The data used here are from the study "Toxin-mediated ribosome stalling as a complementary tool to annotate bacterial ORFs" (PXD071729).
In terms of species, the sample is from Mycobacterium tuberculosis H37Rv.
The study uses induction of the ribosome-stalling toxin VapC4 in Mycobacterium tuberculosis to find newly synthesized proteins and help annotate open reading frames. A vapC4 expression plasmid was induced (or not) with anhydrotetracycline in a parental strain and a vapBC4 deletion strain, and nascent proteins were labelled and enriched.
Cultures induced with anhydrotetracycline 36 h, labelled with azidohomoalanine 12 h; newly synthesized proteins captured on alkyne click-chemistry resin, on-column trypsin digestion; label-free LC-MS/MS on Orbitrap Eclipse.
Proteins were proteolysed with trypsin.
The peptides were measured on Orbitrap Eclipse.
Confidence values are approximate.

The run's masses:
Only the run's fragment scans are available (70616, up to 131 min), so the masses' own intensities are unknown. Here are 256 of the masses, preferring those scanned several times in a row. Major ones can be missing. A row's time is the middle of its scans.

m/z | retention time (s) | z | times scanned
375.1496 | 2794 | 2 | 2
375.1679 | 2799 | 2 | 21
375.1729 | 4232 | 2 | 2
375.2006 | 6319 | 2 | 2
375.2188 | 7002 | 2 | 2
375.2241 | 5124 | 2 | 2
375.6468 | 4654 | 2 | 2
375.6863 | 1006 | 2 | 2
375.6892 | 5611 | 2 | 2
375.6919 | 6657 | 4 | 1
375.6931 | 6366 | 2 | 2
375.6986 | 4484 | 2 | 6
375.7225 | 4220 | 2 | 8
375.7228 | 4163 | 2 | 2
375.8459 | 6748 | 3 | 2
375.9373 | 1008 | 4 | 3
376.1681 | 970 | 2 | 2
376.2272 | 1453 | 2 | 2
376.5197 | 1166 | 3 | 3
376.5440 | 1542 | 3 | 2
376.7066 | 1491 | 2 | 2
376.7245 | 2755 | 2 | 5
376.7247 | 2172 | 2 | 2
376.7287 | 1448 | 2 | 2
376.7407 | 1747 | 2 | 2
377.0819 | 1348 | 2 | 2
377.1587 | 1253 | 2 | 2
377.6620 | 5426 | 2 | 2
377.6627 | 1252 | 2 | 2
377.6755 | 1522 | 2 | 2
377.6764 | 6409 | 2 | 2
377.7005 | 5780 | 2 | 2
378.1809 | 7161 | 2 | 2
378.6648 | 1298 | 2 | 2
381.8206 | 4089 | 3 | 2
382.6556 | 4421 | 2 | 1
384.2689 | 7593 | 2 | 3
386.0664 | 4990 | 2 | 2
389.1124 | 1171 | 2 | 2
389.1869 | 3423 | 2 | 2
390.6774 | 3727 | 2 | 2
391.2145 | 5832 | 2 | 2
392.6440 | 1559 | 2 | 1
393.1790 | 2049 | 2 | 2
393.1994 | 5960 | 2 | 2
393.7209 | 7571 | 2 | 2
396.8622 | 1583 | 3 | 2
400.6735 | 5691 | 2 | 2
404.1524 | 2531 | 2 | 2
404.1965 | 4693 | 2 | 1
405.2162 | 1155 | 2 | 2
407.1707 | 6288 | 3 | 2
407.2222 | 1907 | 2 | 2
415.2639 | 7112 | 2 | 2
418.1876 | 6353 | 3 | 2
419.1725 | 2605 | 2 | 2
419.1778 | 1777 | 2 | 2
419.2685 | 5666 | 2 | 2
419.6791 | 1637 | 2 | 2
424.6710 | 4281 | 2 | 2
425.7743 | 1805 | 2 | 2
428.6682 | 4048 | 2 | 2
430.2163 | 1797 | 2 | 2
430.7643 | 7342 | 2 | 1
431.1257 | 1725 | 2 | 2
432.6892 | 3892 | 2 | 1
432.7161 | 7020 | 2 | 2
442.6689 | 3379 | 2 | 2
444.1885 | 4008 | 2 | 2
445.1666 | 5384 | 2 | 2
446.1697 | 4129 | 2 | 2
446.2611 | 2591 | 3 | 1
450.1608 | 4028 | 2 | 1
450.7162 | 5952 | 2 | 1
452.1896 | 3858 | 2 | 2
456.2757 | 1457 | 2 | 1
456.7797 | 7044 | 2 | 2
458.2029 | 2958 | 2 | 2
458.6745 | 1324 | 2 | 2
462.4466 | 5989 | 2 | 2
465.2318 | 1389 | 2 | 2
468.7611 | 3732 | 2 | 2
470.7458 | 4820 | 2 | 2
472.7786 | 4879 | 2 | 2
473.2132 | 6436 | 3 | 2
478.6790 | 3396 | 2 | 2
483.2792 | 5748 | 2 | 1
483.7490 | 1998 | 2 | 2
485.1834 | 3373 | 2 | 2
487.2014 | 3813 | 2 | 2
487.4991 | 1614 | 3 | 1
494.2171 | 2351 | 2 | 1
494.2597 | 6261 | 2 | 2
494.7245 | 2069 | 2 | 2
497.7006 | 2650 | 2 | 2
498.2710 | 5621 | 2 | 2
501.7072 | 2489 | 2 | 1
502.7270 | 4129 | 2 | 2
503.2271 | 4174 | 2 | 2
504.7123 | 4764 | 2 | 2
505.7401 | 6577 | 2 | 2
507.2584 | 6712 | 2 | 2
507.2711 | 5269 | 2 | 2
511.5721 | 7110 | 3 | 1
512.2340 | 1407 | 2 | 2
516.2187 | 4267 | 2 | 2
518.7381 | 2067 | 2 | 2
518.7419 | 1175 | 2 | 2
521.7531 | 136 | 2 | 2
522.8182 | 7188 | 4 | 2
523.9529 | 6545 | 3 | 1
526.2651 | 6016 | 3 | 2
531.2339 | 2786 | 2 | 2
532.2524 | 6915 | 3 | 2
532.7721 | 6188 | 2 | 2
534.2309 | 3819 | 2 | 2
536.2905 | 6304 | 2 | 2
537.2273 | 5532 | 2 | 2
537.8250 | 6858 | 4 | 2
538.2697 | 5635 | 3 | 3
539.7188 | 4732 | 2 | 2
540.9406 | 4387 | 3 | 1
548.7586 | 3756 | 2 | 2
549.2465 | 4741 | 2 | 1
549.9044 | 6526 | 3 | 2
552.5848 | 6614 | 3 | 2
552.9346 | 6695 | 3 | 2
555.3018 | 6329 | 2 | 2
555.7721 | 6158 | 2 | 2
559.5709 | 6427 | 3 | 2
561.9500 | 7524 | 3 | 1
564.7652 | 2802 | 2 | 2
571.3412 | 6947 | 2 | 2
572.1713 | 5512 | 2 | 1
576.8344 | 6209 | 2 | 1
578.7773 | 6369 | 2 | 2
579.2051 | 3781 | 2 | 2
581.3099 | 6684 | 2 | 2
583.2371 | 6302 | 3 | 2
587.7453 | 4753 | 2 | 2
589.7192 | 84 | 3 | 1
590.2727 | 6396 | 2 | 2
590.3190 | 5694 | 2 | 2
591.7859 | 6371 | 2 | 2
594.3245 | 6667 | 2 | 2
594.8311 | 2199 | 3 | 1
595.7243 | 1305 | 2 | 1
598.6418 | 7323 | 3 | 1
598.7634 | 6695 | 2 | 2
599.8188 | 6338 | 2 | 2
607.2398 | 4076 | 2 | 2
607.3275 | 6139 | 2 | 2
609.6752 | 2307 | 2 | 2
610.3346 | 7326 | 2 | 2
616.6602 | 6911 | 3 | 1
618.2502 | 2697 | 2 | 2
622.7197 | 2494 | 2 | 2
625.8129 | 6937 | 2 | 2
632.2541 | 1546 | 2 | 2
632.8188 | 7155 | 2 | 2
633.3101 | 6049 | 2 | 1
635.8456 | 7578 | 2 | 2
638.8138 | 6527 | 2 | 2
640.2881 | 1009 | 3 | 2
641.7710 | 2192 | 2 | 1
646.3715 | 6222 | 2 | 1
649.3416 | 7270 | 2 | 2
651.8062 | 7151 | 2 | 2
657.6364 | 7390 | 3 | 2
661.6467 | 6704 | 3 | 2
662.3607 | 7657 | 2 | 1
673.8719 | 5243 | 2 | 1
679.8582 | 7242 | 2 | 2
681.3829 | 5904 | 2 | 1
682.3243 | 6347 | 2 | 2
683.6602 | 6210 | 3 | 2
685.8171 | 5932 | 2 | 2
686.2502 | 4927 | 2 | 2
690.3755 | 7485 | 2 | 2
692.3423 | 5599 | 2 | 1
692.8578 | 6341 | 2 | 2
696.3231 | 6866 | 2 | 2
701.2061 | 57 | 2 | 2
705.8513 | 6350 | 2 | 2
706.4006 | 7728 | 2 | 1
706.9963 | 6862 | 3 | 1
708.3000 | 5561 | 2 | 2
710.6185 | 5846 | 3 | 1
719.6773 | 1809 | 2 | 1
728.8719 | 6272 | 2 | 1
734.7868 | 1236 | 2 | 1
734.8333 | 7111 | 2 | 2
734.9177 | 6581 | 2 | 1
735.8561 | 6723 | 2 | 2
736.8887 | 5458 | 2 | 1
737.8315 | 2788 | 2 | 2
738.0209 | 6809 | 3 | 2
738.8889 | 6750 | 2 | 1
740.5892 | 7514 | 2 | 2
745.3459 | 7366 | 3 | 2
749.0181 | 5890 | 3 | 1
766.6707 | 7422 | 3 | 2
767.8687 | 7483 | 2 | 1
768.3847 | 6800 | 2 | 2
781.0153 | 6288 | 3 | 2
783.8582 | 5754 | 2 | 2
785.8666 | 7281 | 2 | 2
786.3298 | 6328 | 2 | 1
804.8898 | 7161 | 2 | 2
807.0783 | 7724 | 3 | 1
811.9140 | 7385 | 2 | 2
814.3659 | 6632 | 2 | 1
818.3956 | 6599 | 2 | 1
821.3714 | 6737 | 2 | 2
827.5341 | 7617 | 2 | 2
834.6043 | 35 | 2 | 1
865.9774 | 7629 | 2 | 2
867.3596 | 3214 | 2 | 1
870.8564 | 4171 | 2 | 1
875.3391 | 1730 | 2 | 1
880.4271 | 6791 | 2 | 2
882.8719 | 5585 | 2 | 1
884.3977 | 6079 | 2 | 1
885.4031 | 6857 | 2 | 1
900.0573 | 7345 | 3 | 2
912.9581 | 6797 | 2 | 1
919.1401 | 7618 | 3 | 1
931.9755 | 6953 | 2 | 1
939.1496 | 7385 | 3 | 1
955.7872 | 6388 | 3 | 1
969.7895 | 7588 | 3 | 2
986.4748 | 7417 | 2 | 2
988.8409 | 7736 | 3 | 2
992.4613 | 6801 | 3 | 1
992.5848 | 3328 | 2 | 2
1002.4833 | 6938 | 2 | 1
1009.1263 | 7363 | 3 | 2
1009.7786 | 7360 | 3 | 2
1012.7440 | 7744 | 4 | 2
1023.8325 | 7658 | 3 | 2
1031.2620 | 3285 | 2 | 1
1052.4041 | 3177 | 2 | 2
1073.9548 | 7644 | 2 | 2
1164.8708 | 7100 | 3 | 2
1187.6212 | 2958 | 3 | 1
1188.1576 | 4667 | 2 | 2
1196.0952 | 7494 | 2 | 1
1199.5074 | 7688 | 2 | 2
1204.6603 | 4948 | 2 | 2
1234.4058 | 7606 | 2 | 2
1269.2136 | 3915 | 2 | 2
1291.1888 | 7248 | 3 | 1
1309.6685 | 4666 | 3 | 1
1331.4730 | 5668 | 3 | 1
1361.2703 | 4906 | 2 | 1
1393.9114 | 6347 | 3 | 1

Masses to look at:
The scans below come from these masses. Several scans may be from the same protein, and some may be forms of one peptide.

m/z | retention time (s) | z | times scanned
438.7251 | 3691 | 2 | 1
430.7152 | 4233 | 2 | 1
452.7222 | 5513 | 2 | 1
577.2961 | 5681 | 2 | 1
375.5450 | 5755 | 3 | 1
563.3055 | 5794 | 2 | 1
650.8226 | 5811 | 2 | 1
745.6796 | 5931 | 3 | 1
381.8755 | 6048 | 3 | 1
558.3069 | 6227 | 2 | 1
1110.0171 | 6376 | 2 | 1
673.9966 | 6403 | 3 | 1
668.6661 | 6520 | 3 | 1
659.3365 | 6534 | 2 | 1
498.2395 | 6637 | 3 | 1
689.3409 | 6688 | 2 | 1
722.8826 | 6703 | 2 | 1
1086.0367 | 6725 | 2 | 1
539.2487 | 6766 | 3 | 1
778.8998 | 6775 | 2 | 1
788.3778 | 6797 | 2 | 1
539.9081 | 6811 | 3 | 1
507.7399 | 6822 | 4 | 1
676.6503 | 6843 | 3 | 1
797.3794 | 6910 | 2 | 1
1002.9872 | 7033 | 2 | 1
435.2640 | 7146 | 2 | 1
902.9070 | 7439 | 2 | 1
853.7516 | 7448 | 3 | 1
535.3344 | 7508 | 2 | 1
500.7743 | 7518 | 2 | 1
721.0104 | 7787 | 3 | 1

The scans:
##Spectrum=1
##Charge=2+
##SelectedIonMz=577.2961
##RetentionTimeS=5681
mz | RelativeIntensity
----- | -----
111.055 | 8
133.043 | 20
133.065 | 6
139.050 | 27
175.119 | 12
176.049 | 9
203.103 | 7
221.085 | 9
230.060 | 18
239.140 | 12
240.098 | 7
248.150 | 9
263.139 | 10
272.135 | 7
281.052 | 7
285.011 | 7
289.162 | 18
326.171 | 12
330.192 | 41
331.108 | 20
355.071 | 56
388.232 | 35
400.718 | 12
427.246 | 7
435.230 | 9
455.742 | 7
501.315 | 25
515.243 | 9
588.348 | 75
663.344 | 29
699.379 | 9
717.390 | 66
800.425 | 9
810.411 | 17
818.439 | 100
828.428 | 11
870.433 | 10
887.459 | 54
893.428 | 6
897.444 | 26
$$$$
Rank 1: [+42.0106]-TISFSSSNLR
Est. probability: 85%
Could also be: something else, 15%
Peak identities: 663.344: y6, 897.444: y8, 810.411: y7, 175.119: y1, 239.140: b2-H2O, 326.171: b3-H2O

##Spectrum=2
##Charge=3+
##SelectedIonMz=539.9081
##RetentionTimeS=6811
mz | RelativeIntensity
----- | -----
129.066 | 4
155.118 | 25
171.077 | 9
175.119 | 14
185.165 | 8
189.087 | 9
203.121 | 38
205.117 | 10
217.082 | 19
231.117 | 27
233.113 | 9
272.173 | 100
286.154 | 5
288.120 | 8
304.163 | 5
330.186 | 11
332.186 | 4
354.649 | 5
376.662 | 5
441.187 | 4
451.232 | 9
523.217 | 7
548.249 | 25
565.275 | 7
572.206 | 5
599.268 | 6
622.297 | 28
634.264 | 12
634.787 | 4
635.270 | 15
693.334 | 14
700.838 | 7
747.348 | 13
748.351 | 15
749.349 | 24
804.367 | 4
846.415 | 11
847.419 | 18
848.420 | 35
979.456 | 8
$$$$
Rank 1: TDAATLAQEAGNFER and an aluminium ion in place of three protons (+23.958 Da), position not fixed by the fragments
Est. probability: 90%
Peak identities: 622.297: y5, 548.249: y4-NH3, 217.082: b2, 693.334: y6, 175.119: y1, 451.232: y3, 189.087: a2, 288.120: b3, 565.275: y4, 523.217: y9^2, 304.163: y2, 286.154: y2-H2O

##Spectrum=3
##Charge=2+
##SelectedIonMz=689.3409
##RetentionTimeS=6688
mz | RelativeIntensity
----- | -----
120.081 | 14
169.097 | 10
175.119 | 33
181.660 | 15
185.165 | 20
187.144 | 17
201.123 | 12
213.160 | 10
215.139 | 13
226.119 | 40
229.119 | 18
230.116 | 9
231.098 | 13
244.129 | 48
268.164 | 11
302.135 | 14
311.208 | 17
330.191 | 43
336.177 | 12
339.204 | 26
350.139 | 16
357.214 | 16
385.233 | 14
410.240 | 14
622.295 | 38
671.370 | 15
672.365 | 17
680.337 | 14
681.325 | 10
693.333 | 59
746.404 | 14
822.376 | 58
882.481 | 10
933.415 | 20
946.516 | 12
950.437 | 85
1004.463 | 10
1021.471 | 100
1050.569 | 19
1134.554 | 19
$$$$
Relative to scan 2, the neutral mass is about 240.04 Da lighter. Recurring here: that scan's y1, y5 and y6.
Rank 1: AATLAQEAGNFER
Est. probability: 95%
Peak identities: 1021.471: y9, 950.437: y8, 693.333: y6, 822.376: y7, 244.129: b3, 226.119: b3-H2O, 622.295: y5, 175.119: y1, 339.204: b4-H2O, 933.415: y8-NH3, 1134.554: y10, 187.144: int(TL-CO), 357.214: b4, 410.240: b5-H2O, 680.337: precursor-H2O^2, 120.081: Imm-F, 215.139: int(TL)

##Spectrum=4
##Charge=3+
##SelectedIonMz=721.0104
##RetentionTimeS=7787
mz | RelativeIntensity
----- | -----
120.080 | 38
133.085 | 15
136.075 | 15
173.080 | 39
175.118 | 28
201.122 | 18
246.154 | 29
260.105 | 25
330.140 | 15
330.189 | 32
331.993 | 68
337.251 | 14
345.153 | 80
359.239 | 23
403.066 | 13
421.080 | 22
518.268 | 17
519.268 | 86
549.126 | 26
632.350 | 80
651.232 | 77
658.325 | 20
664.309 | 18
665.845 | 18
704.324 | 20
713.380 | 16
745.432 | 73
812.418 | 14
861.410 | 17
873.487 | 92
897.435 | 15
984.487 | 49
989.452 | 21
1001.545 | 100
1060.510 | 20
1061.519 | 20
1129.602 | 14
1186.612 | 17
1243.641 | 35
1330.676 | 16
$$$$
Rank 1: MQPGGDMSALLAQAQQMQQK
Est. probability: 60%
Could also be: something else, 40%
Peak identities: 260.105: b2, 1061.519: y9 iso1, 1060.510: y9, 861.410: y7

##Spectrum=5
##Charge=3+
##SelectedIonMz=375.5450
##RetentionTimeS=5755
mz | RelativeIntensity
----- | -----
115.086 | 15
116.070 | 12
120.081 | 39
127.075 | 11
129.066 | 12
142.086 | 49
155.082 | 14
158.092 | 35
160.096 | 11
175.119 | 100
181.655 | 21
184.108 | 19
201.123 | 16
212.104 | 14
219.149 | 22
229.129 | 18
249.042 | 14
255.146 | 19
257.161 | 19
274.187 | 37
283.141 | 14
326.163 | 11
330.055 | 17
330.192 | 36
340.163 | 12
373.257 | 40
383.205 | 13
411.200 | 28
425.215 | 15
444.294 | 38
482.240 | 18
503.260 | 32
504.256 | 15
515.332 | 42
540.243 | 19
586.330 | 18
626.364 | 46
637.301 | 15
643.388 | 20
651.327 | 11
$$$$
Rank 1: GAAGT[-18.0106]AAQAAVVR
Est. probability: 80%
Could also be: something else, 20%
Peak identities: 175.119: y1, 626.364: y6-NH3, 515.332: y5, 373.257: y3, 444.294: y4, 274.187: y2, 158.092: y1-NH3, 411.200: b6, 643.388: y6, 257.161: y2-NH3, 482.240: b7, 283.141: int(AAGT[-18.0106]), 212.104: int(AGT[-18.0106]), 155.082: int(T[-18.0106]A), 383.205: a6, 129.066: b2, 340.163: b5

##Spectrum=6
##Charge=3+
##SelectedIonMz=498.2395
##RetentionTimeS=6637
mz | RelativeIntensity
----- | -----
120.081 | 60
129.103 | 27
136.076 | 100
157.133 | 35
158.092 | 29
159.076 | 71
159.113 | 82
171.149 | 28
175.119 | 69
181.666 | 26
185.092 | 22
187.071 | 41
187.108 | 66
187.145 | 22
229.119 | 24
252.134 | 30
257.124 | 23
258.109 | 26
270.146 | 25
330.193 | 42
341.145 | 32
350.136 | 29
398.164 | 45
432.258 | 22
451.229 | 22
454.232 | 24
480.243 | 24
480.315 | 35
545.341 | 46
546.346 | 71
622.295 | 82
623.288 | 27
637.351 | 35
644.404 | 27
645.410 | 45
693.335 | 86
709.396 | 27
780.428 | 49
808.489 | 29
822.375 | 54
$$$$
Against scan 3, this peptide measures about 115.03 Da heavier. Shared peaks include that scan's y1, y5, y6 and y7.
Rank 1: DAATLAQEAGNFER
Est. probability: 99%
Peak identities: 693.335: y6, 622.295: y5, 159.076: a2, 175.119: y1, 120.081: Imm-F, 822.375: y7, 187.071: b2, 341.145: b4-H2O, 158.092: y1-NH3, 258.109: b3, 454.232: b5-H2O, 451.229: y3

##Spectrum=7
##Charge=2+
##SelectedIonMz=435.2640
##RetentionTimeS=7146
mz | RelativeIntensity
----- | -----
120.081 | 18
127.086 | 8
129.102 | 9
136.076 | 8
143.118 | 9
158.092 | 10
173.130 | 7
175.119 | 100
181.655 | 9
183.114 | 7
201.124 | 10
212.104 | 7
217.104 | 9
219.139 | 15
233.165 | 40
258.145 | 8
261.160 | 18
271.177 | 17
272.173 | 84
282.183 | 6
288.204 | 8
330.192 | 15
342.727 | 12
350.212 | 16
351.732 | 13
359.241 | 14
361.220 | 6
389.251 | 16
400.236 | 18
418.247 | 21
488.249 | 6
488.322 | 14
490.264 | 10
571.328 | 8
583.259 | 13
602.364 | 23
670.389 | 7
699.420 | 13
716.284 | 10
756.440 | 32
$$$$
Rank 1: IGPNVTIR
Est. probability: 99%
Peak identities: 175.119: y1, 756.440: y7, 602.364: y5, 271.177: y2-NH3, 389.251: y3, 350.212: y6^2, 488.322: y4, 699.420: y6, 158.092: y1-NH3, 143.118: a2, 288.204: y2

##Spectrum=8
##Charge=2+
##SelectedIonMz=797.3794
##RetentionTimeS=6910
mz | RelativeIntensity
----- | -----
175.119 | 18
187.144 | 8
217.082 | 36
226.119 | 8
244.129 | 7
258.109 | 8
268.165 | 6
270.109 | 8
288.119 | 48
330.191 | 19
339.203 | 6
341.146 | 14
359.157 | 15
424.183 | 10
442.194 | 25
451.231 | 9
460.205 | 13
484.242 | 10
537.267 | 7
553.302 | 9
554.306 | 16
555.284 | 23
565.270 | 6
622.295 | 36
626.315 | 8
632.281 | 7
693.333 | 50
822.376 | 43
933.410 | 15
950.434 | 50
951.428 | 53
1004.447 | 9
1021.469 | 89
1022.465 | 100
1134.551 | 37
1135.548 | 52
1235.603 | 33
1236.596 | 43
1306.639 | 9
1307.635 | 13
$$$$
Relative to scan 2, the neutral mass is about 23.96 Da lighter. Recurring here: scan 2's b2, b3, y1, y3, y4, y5 and y6.
Rank 1: TDAATLAQEAGNFER
Est. probability: 99%
Peak identities: 1022.465: y9 iso1, 1021.469: y9, 1135.548: y10 iso1, 950.434: y8, 693.333: y6, 288.119: b3, 822.376: y7, 1236.596: y11 iso1, 1134.551: y10, 217.082: b2, 622.295: y5, 1235.603: y11, 442.194: b5-H2O, 555.284: b6-H2O, 175.119: y1, 933.410: y8-NH3, 359.157: b4, 341.146: b4-H2O, 1307.635: y12 iso1, 460.205: b5, 1004.447: y9-NH3, 451.231: y3, 1306.639: y12, 226.119: int(AAT-H2O), 626.315: b7-H2O, 258.109: int(QE), 270.109: b3-H2O, 244.129: int(AAT), 565.270: y4

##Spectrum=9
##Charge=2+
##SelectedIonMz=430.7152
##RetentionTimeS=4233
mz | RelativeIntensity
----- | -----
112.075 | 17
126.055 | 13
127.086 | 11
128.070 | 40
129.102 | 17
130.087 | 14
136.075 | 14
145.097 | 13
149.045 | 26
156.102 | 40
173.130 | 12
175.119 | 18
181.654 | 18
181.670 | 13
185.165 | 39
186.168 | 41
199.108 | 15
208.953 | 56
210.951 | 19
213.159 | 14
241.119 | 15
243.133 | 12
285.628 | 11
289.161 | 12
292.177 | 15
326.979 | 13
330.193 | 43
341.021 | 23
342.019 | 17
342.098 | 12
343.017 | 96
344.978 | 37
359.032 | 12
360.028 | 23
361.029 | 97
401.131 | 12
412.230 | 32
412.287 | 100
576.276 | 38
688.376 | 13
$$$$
Rank 1: GAGVTGENR
Est. probability: 90%
Peak identities: 576.276: y5, 175.119: y1, 289.161: y2

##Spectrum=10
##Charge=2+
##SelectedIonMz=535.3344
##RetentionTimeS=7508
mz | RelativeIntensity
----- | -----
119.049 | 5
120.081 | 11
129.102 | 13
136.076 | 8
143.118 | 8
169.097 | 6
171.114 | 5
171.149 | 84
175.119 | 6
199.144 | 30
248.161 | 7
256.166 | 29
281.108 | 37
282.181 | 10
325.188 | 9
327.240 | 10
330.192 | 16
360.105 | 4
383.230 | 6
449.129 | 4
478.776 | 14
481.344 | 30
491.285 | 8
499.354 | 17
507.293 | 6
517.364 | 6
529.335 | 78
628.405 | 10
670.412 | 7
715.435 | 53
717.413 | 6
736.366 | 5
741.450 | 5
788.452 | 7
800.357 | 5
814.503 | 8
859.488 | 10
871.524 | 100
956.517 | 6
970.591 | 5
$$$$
Rank 1: VVGVSVPAITK
Est. probability: 99%
Peak identities: 871.524: y9, 171.149: a2, 529.335: y5, 715.435: y7, 199.144: b2, 256.166: b3, 129.102: y1-H2O, 282.181: int(PAI), 628.405: y6, 814.503: y8, 248.161: y2, 169.097: int(PA), 383.230: int(VSVP), 970.591: y10

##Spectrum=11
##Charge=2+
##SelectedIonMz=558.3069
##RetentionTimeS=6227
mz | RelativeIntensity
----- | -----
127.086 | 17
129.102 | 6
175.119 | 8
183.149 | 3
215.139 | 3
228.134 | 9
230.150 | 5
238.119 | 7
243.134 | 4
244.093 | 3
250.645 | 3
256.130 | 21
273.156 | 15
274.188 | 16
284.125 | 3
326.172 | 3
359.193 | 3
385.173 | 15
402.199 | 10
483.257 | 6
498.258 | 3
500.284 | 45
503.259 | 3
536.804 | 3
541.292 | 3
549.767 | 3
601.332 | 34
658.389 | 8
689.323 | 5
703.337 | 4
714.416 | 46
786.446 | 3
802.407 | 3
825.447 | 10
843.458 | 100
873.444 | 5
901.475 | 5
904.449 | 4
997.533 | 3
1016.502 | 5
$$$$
Rank 1: TLVEGVADGVR
Est. probability: 90%
Peak identities: 274.188: y2, 175.119: y1, 901.475: y9, 215.139: b2, 997.533: y10-NH3, 802.407: y8

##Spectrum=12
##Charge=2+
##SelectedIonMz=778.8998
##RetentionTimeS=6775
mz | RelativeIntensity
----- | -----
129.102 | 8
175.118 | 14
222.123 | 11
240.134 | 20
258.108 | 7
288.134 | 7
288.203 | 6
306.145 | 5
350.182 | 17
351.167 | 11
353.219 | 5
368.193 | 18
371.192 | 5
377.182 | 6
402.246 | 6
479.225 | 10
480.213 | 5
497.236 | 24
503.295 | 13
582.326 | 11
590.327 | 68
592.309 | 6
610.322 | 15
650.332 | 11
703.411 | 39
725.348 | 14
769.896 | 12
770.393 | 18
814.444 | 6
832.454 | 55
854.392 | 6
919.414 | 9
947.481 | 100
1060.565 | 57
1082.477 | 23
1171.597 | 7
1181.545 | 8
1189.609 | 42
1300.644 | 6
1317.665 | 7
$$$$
Rank 1: [-17.0265]-QKQELDEISTNIR
Est. probability: 99%
Peak identities: 947.481: y8, 590.327: y5, 1060.565: y9, 832.454: y7, 1189.609: y10, 703.411: y6, 497.236: b4, 240.134: b2, 368.193: b3, 770.393: precursor-NH3^2, 350.182: b3-H2O, 610.322: b5, 175.118: y1, 725.348: b6, 503.295: y4, 769.896: precursor-H2O^2, 650.332: y11-H2O^2, 582.326: a5, 222.123: b2-H2O, 351.167: b3-NH3, 479.225: b4-H2O, 258.108: int(QE), 1317.665: y11, 1171.597: y10-H2O, 402.246: y3, 1300.644: y11-NH3, 592.309: b5-H2O, 814.444: y7-H2O, 854.392: b7, 288.203: y2, 480.213: b4-NH3, 371.192: int(QEL)

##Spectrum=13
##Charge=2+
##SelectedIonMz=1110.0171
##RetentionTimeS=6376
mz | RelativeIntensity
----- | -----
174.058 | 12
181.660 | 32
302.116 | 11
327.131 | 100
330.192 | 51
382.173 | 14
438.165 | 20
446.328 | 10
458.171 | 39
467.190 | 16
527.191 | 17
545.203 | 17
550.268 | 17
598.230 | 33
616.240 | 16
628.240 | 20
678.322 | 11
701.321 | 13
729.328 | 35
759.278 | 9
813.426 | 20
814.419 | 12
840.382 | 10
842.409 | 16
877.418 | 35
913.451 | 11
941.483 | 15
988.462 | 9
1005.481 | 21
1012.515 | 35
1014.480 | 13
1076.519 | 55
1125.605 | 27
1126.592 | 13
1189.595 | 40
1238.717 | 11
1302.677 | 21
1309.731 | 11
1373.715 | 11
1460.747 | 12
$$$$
Rank 1: [+42.0106]-MQPGGDMSALLAQAQQM[+15.9949]QQK
Est. probability: 99%
Peak identities: 327.131: int(PGGD), 1076.519: y9, 1189.595: y10, 458.171: int(PGGDM), 877.418: y7, 1012.515: y9-CH4SO, 1125.605: y10-CH4SO, 1302.677: y11, 1005.481: y8, 628.240: b6, 545.203: int(PGGDMS), 550.268: y4, 941.483: y8-CH4SO, 1014.480: y19-H2O^2, 1460.747: y13, 174.058: b1, 302.116: b2, 678.322: y5, 1373.715: y12, 759.278: b7

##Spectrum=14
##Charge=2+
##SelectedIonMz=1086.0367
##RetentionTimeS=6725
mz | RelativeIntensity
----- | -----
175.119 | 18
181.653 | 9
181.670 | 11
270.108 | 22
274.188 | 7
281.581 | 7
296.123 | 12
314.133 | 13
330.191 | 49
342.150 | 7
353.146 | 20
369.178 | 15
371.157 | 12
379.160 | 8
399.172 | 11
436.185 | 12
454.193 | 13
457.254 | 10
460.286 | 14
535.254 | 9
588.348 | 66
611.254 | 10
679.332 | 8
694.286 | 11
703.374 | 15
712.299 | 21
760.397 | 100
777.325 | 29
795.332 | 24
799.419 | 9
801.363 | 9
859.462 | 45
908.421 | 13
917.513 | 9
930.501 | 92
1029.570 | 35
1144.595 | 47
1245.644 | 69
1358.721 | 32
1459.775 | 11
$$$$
Rank 1: C[+39.9949]VVGPDTTLTDVAVGDGASVVR
Est. probability: 70%
Could also be: something else, 30%
Peak identities: 760.397: y8, 930.501: y10, 1245.644: y13, 588.348: y6, 1144.595: y12, 859.462: y9, 1029.570: y11, 1358.721: y14, 795.332: b8-H2O, 270.108: int(GPD), 712.299: b7, 175.119: y1, 369.178: int(VGPD), 703.374: y7, 460.286: y4, 314.133: int(PDT), 908.421: b9-H2O, 296.123: int(PDT-H2O), 371.157: int(GPDT), 1459.775: y15, 694.286: b7-H2O, 399.172: b4, 611.254: b6, 342.150: b3, 274.188: y2

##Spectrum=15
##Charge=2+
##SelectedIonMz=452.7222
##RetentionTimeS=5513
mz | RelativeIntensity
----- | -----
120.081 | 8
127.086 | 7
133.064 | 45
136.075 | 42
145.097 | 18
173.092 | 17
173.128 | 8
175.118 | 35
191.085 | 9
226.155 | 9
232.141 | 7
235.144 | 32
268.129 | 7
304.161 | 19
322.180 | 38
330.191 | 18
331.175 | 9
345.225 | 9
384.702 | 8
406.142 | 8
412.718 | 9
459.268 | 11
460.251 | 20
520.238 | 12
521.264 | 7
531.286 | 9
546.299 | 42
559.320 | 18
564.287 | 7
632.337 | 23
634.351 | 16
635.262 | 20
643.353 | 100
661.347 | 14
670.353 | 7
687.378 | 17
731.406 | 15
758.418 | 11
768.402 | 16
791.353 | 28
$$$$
Rank 1: LGVDTDER
Est. probability: 99%
Peak identities: 175.118: y1, 791.353: y7, 635.262: y5, 304.161: y2, 520.238: y4
Apparently also in the isolation window: M[+15.9949]AQVDVAR, charge 2, m/z 453.23; its peaks: 345.225: y3, 460.251: y4, 559.320: y5, 687.378: y6, 758.418: y7

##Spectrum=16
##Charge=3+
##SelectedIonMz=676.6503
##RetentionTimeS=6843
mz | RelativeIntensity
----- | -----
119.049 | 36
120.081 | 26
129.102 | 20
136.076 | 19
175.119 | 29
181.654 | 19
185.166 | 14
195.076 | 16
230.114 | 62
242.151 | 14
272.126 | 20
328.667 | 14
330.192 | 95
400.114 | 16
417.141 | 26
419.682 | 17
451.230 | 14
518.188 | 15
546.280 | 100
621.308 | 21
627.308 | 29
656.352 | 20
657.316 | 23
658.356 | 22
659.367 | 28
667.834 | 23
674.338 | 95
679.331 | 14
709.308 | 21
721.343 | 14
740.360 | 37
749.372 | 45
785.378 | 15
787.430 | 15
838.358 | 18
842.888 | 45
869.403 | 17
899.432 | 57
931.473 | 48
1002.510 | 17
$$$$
Rank 1: TQIDQVESTAGSLQGQWR plus an aluminium ion in place of three protons (+23.958 Da), site not determined
Est. probability: 90%
Peak identities: 546.280: y4, 674.338: y5, 230.114: b2, 931.473: y8, 175.119: y1, 657.316: y5-NH3, 709.308: b6, 838.358: b7, 1002.510: y9, 787.430: y6

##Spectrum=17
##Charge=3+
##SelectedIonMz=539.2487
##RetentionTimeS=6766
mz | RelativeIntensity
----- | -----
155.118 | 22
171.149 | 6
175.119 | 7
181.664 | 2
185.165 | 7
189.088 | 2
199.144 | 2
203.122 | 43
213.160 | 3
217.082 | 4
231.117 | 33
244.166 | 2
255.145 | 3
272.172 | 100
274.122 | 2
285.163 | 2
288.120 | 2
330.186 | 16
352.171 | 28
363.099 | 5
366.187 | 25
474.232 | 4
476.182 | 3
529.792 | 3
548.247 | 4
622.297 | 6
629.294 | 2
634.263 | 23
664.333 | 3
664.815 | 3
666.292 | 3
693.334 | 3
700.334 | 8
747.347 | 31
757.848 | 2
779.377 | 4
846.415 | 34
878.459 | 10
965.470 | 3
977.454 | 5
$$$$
Rank 1: TDAATLAQEAGNFER with a sodium ion in place of a proton (+21.982 Da) (unlocalised)
Est. probability: 40%
Could also be: something else, 60%
Peak identities: 700.334: y13^2, 175.119: y1, 622.297: y5, 548.247: y4-NH3, 217.082: b2, 664.815: y12^2, 693.334: y6, 757.848: y14^2, 629.294: y11^2, 288.120: b3, 189.088: a2

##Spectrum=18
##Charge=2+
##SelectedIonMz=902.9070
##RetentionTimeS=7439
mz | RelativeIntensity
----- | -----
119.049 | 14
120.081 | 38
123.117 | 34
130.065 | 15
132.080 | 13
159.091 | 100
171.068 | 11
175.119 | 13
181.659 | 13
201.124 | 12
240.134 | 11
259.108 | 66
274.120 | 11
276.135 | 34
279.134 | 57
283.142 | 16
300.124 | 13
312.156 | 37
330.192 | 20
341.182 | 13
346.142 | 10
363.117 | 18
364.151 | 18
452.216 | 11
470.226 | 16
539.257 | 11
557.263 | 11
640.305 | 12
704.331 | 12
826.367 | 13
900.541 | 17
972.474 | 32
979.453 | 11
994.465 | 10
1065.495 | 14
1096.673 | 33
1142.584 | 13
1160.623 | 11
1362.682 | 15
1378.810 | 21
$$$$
Rank 1: LSEFYADPAATESFWA
Est. probability: 90%
Peak identities: 159.091: Imm-W, 120.081: Imm-F, 312.156: b3-H2O, 276.135: y2, 364.151: int(SEF), 470.226: int(PAATE), 1065.495: b10, 826.367: b7, 341.182: int(PAAT), 640.305: b5, 201.124: b2, 979.453: y9, 557.263: int(PAATES), 240.134: int(PAA), 994.465: b9, 346.142: int(SEF-H2O)

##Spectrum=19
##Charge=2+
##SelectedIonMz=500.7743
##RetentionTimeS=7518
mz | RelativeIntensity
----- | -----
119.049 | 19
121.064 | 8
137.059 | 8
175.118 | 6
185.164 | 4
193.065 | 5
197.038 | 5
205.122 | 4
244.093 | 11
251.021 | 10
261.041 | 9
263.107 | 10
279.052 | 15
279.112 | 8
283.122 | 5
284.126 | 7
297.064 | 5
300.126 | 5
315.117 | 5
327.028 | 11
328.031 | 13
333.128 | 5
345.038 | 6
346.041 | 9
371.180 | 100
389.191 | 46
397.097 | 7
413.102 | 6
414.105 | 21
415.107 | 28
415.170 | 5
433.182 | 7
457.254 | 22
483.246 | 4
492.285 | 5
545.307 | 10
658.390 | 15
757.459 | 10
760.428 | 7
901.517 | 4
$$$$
Rank 1: DQVLAALDR
Est. probability: 90%
Peak identities: 658.390: y6, 244.093: b2, 545.307: y5, 757.459: y7, 175.118: y1

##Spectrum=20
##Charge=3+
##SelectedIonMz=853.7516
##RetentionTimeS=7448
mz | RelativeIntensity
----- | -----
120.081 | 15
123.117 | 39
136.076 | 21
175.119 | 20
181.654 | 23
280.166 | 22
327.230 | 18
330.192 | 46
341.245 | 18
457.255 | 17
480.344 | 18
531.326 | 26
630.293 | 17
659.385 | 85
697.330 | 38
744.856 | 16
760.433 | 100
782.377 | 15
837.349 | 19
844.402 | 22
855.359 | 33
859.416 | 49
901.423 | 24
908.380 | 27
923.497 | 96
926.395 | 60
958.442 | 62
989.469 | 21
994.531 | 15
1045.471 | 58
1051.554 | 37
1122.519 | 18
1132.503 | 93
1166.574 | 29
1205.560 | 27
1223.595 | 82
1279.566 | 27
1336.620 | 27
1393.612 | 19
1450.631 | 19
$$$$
Rank 1: TGSDTM[+15.9949]FVAPVTIGDGAYTGAGTVVR
Est. probability: 90%
Peak identities: 760.433: y8, 923.497: y9, 659.385: y7, 1223.595: y13, 926.395: b9, 330.192: y7^2, 1051.554: y11, 855.359: b8, 1166.574: y12, 908.380: b9-H2O, 1205.560: b12-H2O, 531.326: y5, 136.076: Imm-Y, 175.119: y1, 837.349: b8-H2O, 1122.519: b11, 120.081: Imm-F, 994.531: y10
Apparently also in the isolation window: GSLGGGFSSGGFSGGSFSR, charge 2, m/z 854.39; its peaks: 697.330: y7, 901.423: y9, 958.442: y10, 1045.471: y11, 1132.503: y12, 1279.566: y13, 1393.612: y15, 1450.631: y16

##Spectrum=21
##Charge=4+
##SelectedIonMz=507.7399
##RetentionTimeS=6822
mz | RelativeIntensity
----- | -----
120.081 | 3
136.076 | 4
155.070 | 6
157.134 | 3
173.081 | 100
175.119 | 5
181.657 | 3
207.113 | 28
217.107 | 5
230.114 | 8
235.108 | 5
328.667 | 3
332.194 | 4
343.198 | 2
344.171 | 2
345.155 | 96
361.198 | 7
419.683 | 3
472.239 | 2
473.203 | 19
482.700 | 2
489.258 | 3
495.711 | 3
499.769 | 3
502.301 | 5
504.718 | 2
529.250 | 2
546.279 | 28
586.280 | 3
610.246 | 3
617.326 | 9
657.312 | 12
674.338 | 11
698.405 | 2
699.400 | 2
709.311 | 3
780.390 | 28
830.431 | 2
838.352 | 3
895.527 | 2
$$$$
The same neutral mass as scan 16, at another charge and at about the same time. The peaks in common include that scan's b2, b6, b7, y1, y4 and y5.
Rank 1: TQIDQVESTAGSLQGQWR with an aluminium ion in place of three protons (+23.958 Da); the site is not settled
Est. probability: 90%
Peak identities: 546.279: y4, 657.312: y5-NH3, 674.338: y5, 230.114: b2, 361.198: y2, 175.119: y1, 709.311: b6, 610.246: b5, 489.258: y3, 838.352: b7, 343.198: b3, 344.171: y2-NH3, 529.250: y4-NH3

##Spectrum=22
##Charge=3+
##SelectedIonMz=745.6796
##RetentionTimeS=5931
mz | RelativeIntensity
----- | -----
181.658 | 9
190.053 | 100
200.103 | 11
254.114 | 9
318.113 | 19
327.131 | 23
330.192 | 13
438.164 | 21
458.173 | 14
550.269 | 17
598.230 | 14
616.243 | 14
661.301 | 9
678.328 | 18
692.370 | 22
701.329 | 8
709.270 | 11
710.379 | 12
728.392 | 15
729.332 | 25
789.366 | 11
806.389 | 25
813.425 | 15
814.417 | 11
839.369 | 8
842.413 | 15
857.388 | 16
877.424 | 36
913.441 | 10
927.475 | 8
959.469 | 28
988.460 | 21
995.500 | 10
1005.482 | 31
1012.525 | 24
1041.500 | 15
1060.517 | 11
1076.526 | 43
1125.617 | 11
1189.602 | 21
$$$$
Compared with scan 13, this peptide measures about 16.00 Da heavier. The peaks in common include scan 13's y4, y5, y7, y8, y9 and y10. Shifted by that mass: that scan's b1 to 190.053, b2 to 318.113.
Rank 1: [+42.0106]-M[+15.9949]QPGGDMSALLAQAQQM[+15.9949]QQK
Est. probability: 90%
Peak identities: 190.053: b1, 1076.526: y9, 877.424: y7, 1005.482: y8, 959.469: y18^2, 806.389: y6, 1012.525: y9-CH4SO, 327.131: int(PGGD), 988.460: y8-NH3, 1189.602: y10, 318.113: b2, 678.328: y5, 550.269: y4, 813.425: y7-CH4SO, 458.173: int(PGGDM), 789.366: y6-NH3, 200.103: int(AQ), 661.301: y5-NH3, 254.114: b2-CH4SO

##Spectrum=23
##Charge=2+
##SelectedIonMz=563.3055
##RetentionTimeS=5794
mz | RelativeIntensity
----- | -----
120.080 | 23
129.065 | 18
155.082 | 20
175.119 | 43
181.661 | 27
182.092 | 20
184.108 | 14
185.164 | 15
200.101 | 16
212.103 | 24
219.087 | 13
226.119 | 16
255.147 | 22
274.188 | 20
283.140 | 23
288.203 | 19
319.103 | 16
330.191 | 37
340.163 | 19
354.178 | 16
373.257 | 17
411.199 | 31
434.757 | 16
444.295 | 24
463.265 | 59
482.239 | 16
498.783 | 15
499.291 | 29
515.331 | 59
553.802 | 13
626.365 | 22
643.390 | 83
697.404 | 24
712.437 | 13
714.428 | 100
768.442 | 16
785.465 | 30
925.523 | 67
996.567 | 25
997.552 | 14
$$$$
Rank 1: no reliable match

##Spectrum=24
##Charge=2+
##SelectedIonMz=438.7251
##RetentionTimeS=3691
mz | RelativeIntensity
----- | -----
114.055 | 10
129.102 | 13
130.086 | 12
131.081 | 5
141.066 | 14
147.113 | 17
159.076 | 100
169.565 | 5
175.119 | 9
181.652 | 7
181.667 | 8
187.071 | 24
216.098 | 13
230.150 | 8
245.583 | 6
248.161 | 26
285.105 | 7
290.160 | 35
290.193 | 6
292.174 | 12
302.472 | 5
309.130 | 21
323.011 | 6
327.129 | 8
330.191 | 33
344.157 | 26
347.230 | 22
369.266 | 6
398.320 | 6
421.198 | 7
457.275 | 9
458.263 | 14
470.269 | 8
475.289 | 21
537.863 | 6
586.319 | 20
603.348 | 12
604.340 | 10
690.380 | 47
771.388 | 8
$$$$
Rank 1: DASQQVTK
Est. probability: 99%
Peak identities: 159.076: a2, 690.380: y6, 344.157: int(SQQ), 248.161: y2, 187.071: b2, 347.230: y3, 475.289: y4, 586.319: y5-NH3, 147.113: y1, 458.263: y4-NH3, 216.098: int(SQ), 129.102: y1-H2O, 603.348: y5, 130.086: y1-NH3, 457.275: y4-H2O, 230.150: y2-H2O

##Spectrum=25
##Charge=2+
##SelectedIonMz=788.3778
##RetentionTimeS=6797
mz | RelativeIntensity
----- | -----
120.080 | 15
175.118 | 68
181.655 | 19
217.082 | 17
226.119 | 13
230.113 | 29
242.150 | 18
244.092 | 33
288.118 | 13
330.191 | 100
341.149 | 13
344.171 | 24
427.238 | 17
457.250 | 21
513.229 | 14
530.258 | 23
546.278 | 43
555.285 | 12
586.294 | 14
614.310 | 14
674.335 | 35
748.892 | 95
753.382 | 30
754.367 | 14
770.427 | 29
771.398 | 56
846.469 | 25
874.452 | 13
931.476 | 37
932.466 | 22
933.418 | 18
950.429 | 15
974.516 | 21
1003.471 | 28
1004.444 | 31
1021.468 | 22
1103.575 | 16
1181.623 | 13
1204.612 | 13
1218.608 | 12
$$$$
Rank 1: TDAAT[-18.0106]LAQEAGNFER
Est. probability: 35%
Could also be: something else, 65%
Peak identities: 175.118: y1, 1004.444: y9-NH3, 1021.468: y9, 217.082: b2, 950.429: y8, 120.080: Imm-F, 754.367: b8, 288.118: b3, 226.119: int(AAT[-18.0106])

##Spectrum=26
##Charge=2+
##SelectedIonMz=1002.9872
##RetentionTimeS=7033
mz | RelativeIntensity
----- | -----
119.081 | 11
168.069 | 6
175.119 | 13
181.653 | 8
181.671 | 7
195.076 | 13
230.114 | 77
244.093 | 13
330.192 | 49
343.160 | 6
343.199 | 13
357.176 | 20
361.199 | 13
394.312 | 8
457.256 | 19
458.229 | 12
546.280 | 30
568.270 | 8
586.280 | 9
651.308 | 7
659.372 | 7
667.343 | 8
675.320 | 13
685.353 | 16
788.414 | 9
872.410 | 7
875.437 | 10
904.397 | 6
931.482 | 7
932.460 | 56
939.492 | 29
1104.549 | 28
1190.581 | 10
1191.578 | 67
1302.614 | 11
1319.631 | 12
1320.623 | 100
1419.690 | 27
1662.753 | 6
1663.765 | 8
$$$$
Relative to scan 16, the neutral mass is about 22.97 Da lighter. Recurring here: scan 16's b2, y1 and y4.
Rank 1: TQIDQVESTAGSLQ[+0.9840]GQWR
Est. probability: 98%
Peak identities: 1320.623: y12, 230.114: b2, 1191.578: y11, 932.460: y8, 546.280: y4, 1104.549: y10, 1419.690: y13, 357.176: int(QID), 685.353: b6, 175.119: y1, 675.320: y5, 343.199: b3, 244.093: int(DQ), 361.199: y2, 458.229: b4, 1302.614: y12-H2O, 875.437: y7, 586.280: b5, 788.414: y6, 667.343: b6-H2O, 568.270: b5-H2O, 343.160: int(DQV)

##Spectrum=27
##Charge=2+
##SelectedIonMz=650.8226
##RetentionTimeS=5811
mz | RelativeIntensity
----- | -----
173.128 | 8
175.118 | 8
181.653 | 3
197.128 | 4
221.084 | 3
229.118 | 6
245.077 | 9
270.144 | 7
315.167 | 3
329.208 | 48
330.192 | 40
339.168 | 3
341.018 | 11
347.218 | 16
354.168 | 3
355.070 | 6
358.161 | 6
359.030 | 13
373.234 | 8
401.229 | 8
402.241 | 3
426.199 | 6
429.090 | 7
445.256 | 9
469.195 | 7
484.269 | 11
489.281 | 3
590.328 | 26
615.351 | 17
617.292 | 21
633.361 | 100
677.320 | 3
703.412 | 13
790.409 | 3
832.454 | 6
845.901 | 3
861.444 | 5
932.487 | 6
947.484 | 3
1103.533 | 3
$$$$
Compared with scan 12, this peptide measures about 256.15 Da lighter. Shared peaks include scan 12's y1, y5, y6, y7 and y8. Shifted by that mass: scan 12's b5 to 354.168 (b3 here), b6 to 469.195 (b4 here).
Rank 1: [-17.0265]-QELDEISTNIR
Est. probability: 90%
Peak identities: 590.328: y5, 703.412: y6, 175.118: y1, 469.195: b4, 832.454: y7, 354.168: b3, 947.484: y8
Apparently also in the isolation window: LAGQAALQTSDAR, charge 2, m/z 651.35; its peaks: 677.320: y6, 790.409: y7, 861.444: y8, 932.487: y9

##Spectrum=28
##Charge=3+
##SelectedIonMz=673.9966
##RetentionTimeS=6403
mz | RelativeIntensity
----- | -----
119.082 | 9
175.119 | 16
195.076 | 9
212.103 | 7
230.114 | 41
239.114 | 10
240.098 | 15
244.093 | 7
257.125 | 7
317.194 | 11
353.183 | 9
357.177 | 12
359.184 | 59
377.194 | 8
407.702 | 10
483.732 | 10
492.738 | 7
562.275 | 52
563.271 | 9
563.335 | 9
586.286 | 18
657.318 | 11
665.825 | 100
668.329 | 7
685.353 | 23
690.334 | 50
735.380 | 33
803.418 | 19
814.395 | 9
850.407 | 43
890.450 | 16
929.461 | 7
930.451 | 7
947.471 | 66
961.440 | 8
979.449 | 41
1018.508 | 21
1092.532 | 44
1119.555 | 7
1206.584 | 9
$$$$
Relative to scan 26, the neutral mass is about 15.01 Da heavier. Recurring here: that scan's b2, b5, b6 and y1. Moved by the same mass: scan 26's y5 to 690.334, y6 to 803.418, y7 to 890.450, y8 to 947.471, y10 to 1119.555.
Rank 1: TQIDQVESTAGSLQGQW[+15.9949]R
Est. probability: 90%
Peak identities: 947.471: y8, 359.184: y2-H2O, 562.275: y4, 690.334: y5, 230.114: b2, 685.353: b6, 1018.508: y9, 803.418: y6, 586.286: b5, 175.119: y1, 890.450: y7, 357.177: int(QID), 814.395: b7, 1206.584: y11, 377.194: y2, 929.461: y8-H2O, 930.451: y8-NH3, 244.093: int(DQ), 1119.555: y10, 212.103: b2-H2O

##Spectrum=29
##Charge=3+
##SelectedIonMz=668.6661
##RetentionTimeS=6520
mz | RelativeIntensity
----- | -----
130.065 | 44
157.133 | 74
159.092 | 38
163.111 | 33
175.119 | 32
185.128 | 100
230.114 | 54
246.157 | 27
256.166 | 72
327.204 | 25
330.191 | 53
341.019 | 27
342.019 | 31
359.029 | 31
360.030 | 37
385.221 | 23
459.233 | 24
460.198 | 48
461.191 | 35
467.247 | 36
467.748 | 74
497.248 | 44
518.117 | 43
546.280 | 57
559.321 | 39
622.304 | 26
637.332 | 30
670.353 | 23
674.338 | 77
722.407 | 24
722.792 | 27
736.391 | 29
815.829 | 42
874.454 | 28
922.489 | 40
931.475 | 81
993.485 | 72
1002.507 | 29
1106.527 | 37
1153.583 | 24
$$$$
Compared with scan 26, this peptide measures about 0.98 Da lighter. The peaks in common include that scan's b2, y1 and y4. Shifted by that mass: scan 26's y5 to 674.338, y7 to 874.454, y8 to 931.475.
Rank 1: TQIDQVESTAGSLQGQWR
Est. probability: 90%
Peak identities: 931.475: y8, 674.338: y5, 546.280: y4, 230.114: b2, 159.092: Imm-W, 175.119: y1, 1002.507: y9, 874.454: y7

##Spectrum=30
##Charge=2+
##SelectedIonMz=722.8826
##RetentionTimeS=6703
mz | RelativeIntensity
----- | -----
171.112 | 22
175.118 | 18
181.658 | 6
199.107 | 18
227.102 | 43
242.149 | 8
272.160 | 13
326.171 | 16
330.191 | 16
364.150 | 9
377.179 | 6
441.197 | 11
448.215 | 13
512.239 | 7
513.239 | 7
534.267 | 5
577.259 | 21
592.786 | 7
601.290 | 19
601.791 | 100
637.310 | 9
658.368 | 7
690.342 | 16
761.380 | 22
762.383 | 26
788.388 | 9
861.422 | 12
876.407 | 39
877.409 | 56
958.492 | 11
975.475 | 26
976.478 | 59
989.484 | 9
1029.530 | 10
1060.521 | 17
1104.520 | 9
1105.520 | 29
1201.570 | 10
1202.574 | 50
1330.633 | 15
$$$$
Rank 1: SALLAQAQQMQQK
Est. probability: 90%
Peak identities: 1060.521: y9, 272.160: b3, 861.422: y7, 989.484: y8, 534.267: y4
Apparently also in the isolation window: IGAPEVDAIEASDR, charge 2, m/z 721.86; its peaks: 171.112: b2, 175.118: y1, 242.149: b3, 377.179: y3, 448.215: y4, 577.259: y5, 690.342: y6, 761.380: y7, 876.407: y8, 975.475: y9, 1104.520: y10, 1201.570: y11

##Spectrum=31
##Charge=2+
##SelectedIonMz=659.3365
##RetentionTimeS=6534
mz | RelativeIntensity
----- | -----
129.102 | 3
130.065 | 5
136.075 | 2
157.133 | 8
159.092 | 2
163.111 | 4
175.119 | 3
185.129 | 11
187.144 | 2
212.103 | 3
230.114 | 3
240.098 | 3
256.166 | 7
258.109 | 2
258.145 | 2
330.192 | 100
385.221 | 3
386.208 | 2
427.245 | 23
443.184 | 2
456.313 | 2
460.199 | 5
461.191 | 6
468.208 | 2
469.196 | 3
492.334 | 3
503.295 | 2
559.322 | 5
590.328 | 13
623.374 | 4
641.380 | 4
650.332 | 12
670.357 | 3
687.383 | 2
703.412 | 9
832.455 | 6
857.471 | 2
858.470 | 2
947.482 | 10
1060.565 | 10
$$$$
Against scan 27, the neutral mass is about 17.03 Da heavier. Shared peaks include that scan's y1, y5, y6, y7 and y8.
Rank 1: QELDEISTNIR
Est. probability: 99%
Peak identities: 590.328: y5, 650.332: precursor-H2O^2, 947.482: y8, 1060.565: y9, 703.412: y6, 832.455: y7, 240.098: b2-H2O, 385.221: y3-NH3, 230.114: a2, 175.119: y1, 469.196: b4-NH3, 258.109: b2, 503.295: y4, 468.208: b4-H2O

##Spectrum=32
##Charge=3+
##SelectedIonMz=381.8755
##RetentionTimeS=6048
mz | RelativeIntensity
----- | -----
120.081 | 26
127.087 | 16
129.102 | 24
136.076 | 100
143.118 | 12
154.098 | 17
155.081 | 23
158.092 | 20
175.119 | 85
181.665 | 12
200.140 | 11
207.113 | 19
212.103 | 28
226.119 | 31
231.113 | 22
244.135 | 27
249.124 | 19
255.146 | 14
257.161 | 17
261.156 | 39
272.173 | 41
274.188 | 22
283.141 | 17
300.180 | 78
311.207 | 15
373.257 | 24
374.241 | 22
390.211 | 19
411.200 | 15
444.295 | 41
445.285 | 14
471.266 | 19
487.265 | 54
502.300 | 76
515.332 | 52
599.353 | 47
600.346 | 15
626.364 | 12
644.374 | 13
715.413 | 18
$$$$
Rank 1: GAAGTAAQ[+0.9840]AAVVR
Est. probability: 99%
Peak identities: 175.119: y1, 515.332: y5, 444.295: y4, 373.257: y3, 274.188: y2, 158.092: y1-NH3, 715.413: y7, 257.161: y2-NH3, 411.200: b6-H2O, 644.374: y6

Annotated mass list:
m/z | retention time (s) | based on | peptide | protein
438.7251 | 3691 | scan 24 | DASQQVTK | Rv3716c
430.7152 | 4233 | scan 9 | GAGVTGENR | Possible transcriptional regulatory protein (O06299)
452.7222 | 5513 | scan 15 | LGVDTDER | Conserved protein (I6X9V3)
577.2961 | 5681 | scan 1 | [+42.0106]-TISFSSSNLR | Possible transcriptional regulatory protein (O06299)
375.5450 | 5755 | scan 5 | GAAGT[-18.0106]AAQAAVVR (uncertain) | esxB, if the peptide is right
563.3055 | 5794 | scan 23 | no label | -
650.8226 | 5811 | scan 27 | [-17.0265]-QELDEISTNIR | esxB
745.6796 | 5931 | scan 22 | [+42.0106]-M[+15.9949]QPGGDMSALLAQAQQM[+15.9949]QQK | Rv3716c
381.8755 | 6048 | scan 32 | GAAGTAAQ[+0.9840]AAVVR | esxB
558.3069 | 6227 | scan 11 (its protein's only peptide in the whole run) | TLVEGVADGVR | Uncharacterized protein (Q8VK40) (rests on one peptide)
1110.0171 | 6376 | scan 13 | [+42.0106]-MQPGGDMSALLAQAQQM[+15.9949]QQK | Rv3716c
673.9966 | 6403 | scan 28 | TQIDQVESTAGSLQGQW[+15.9949]R | esxB
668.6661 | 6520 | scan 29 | TQIDQVESTAGSLQGQWR | esxB
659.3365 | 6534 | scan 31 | QELDEISTNIR | esxB
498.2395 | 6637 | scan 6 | DAATLAQEAGNFER | esxB
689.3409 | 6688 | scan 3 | AATLAQEAGNFER | esxB
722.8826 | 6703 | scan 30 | SALLAQAQQMQQK | Rv3716c
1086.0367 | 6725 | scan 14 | C[+39.9949]VVGPDTTLTDVAVGDGASVVR (uncertain) | glmU, if the peptide is right
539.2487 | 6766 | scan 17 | TDAATLAQEAGNFER + a sodium ion in place of a proton (+21.982 Da) (site open) (only a guess) | esxB, if the peptide is right
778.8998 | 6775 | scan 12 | [-17.0265]-QKQELDEISTNIR | esxB
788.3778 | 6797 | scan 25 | TDAAT[-18.0106]LAQEAGNFER (only a guess) | esxB, if the peptide is right
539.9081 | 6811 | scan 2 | TDAATLAQEAGNFER and an aluminium ion in place of three protons (+23.958 Da), position not fixed by the fragments | esxB
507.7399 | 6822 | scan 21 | TQIDQVESTAGSLQGQWR and an aluminium ion in place of three protons (+23.958 Da), position not fixed by the fragments | esxB
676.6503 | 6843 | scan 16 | TQIDQVESTAGSLQGQWR with an aluminium ion in place of three protons (+23.958 Da) (unlocalised) | esxB
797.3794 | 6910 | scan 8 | TDAATLAQEAGNFER | esxB
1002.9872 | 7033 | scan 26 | TQIDQVESTAGSLQ[+0.9840]GQWR | esxB
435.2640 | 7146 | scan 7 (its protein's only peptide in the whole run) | IGPNVTIR | Rv1823 (rests on one peptide)
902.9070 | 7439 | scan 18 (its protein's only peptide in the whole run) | LSEFYADPAATESFWA | Rv0034 (rests on one peptide)
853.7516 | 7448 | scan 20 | TGSDTM[+15.9949]FVAPVTIGDGAYTGAGTVVR | glmU
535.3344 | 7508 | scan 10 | VVGVSVPAITK | Possible transcriptional regulatory protein (O06299)
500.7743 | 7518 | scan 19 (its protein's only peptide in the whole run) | DQVLAALDR | Conserved protein (O06216) (rests on one peptide)
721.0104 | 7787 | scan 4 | MQPGGDMSALLAQAQQMQQK (uncertain) | Rv3716c, if the peptide is right

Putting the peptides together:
- Scans 1, 9 and 10: 3 peptides of Possible transcriptional regulatory protein (Rv0348, O06299). These scans cover residues 2-11, 97-107 and 111-119 of its 217 residues.
- Scans 2, 3, 6, 8, 12, 16, 21, 26, 27, 28, 29, 31 and 32: 7 peptides of ESAT-6-like protein EsxB (esxB, P9WNK5). These scans cover residues 6-20, 27-57 and 65-77 of its 100 residues. Scans 5, 17 and 25 may belong here too.
- Scans 13, 22, 24 and 30: 3 peptides of Nucleoid-associated protein Rv3716c (Rv3716c, P9WNR9). These scans cover residues 1-20 and 80-87 of its 133 residues. Scan 4 may belong here too.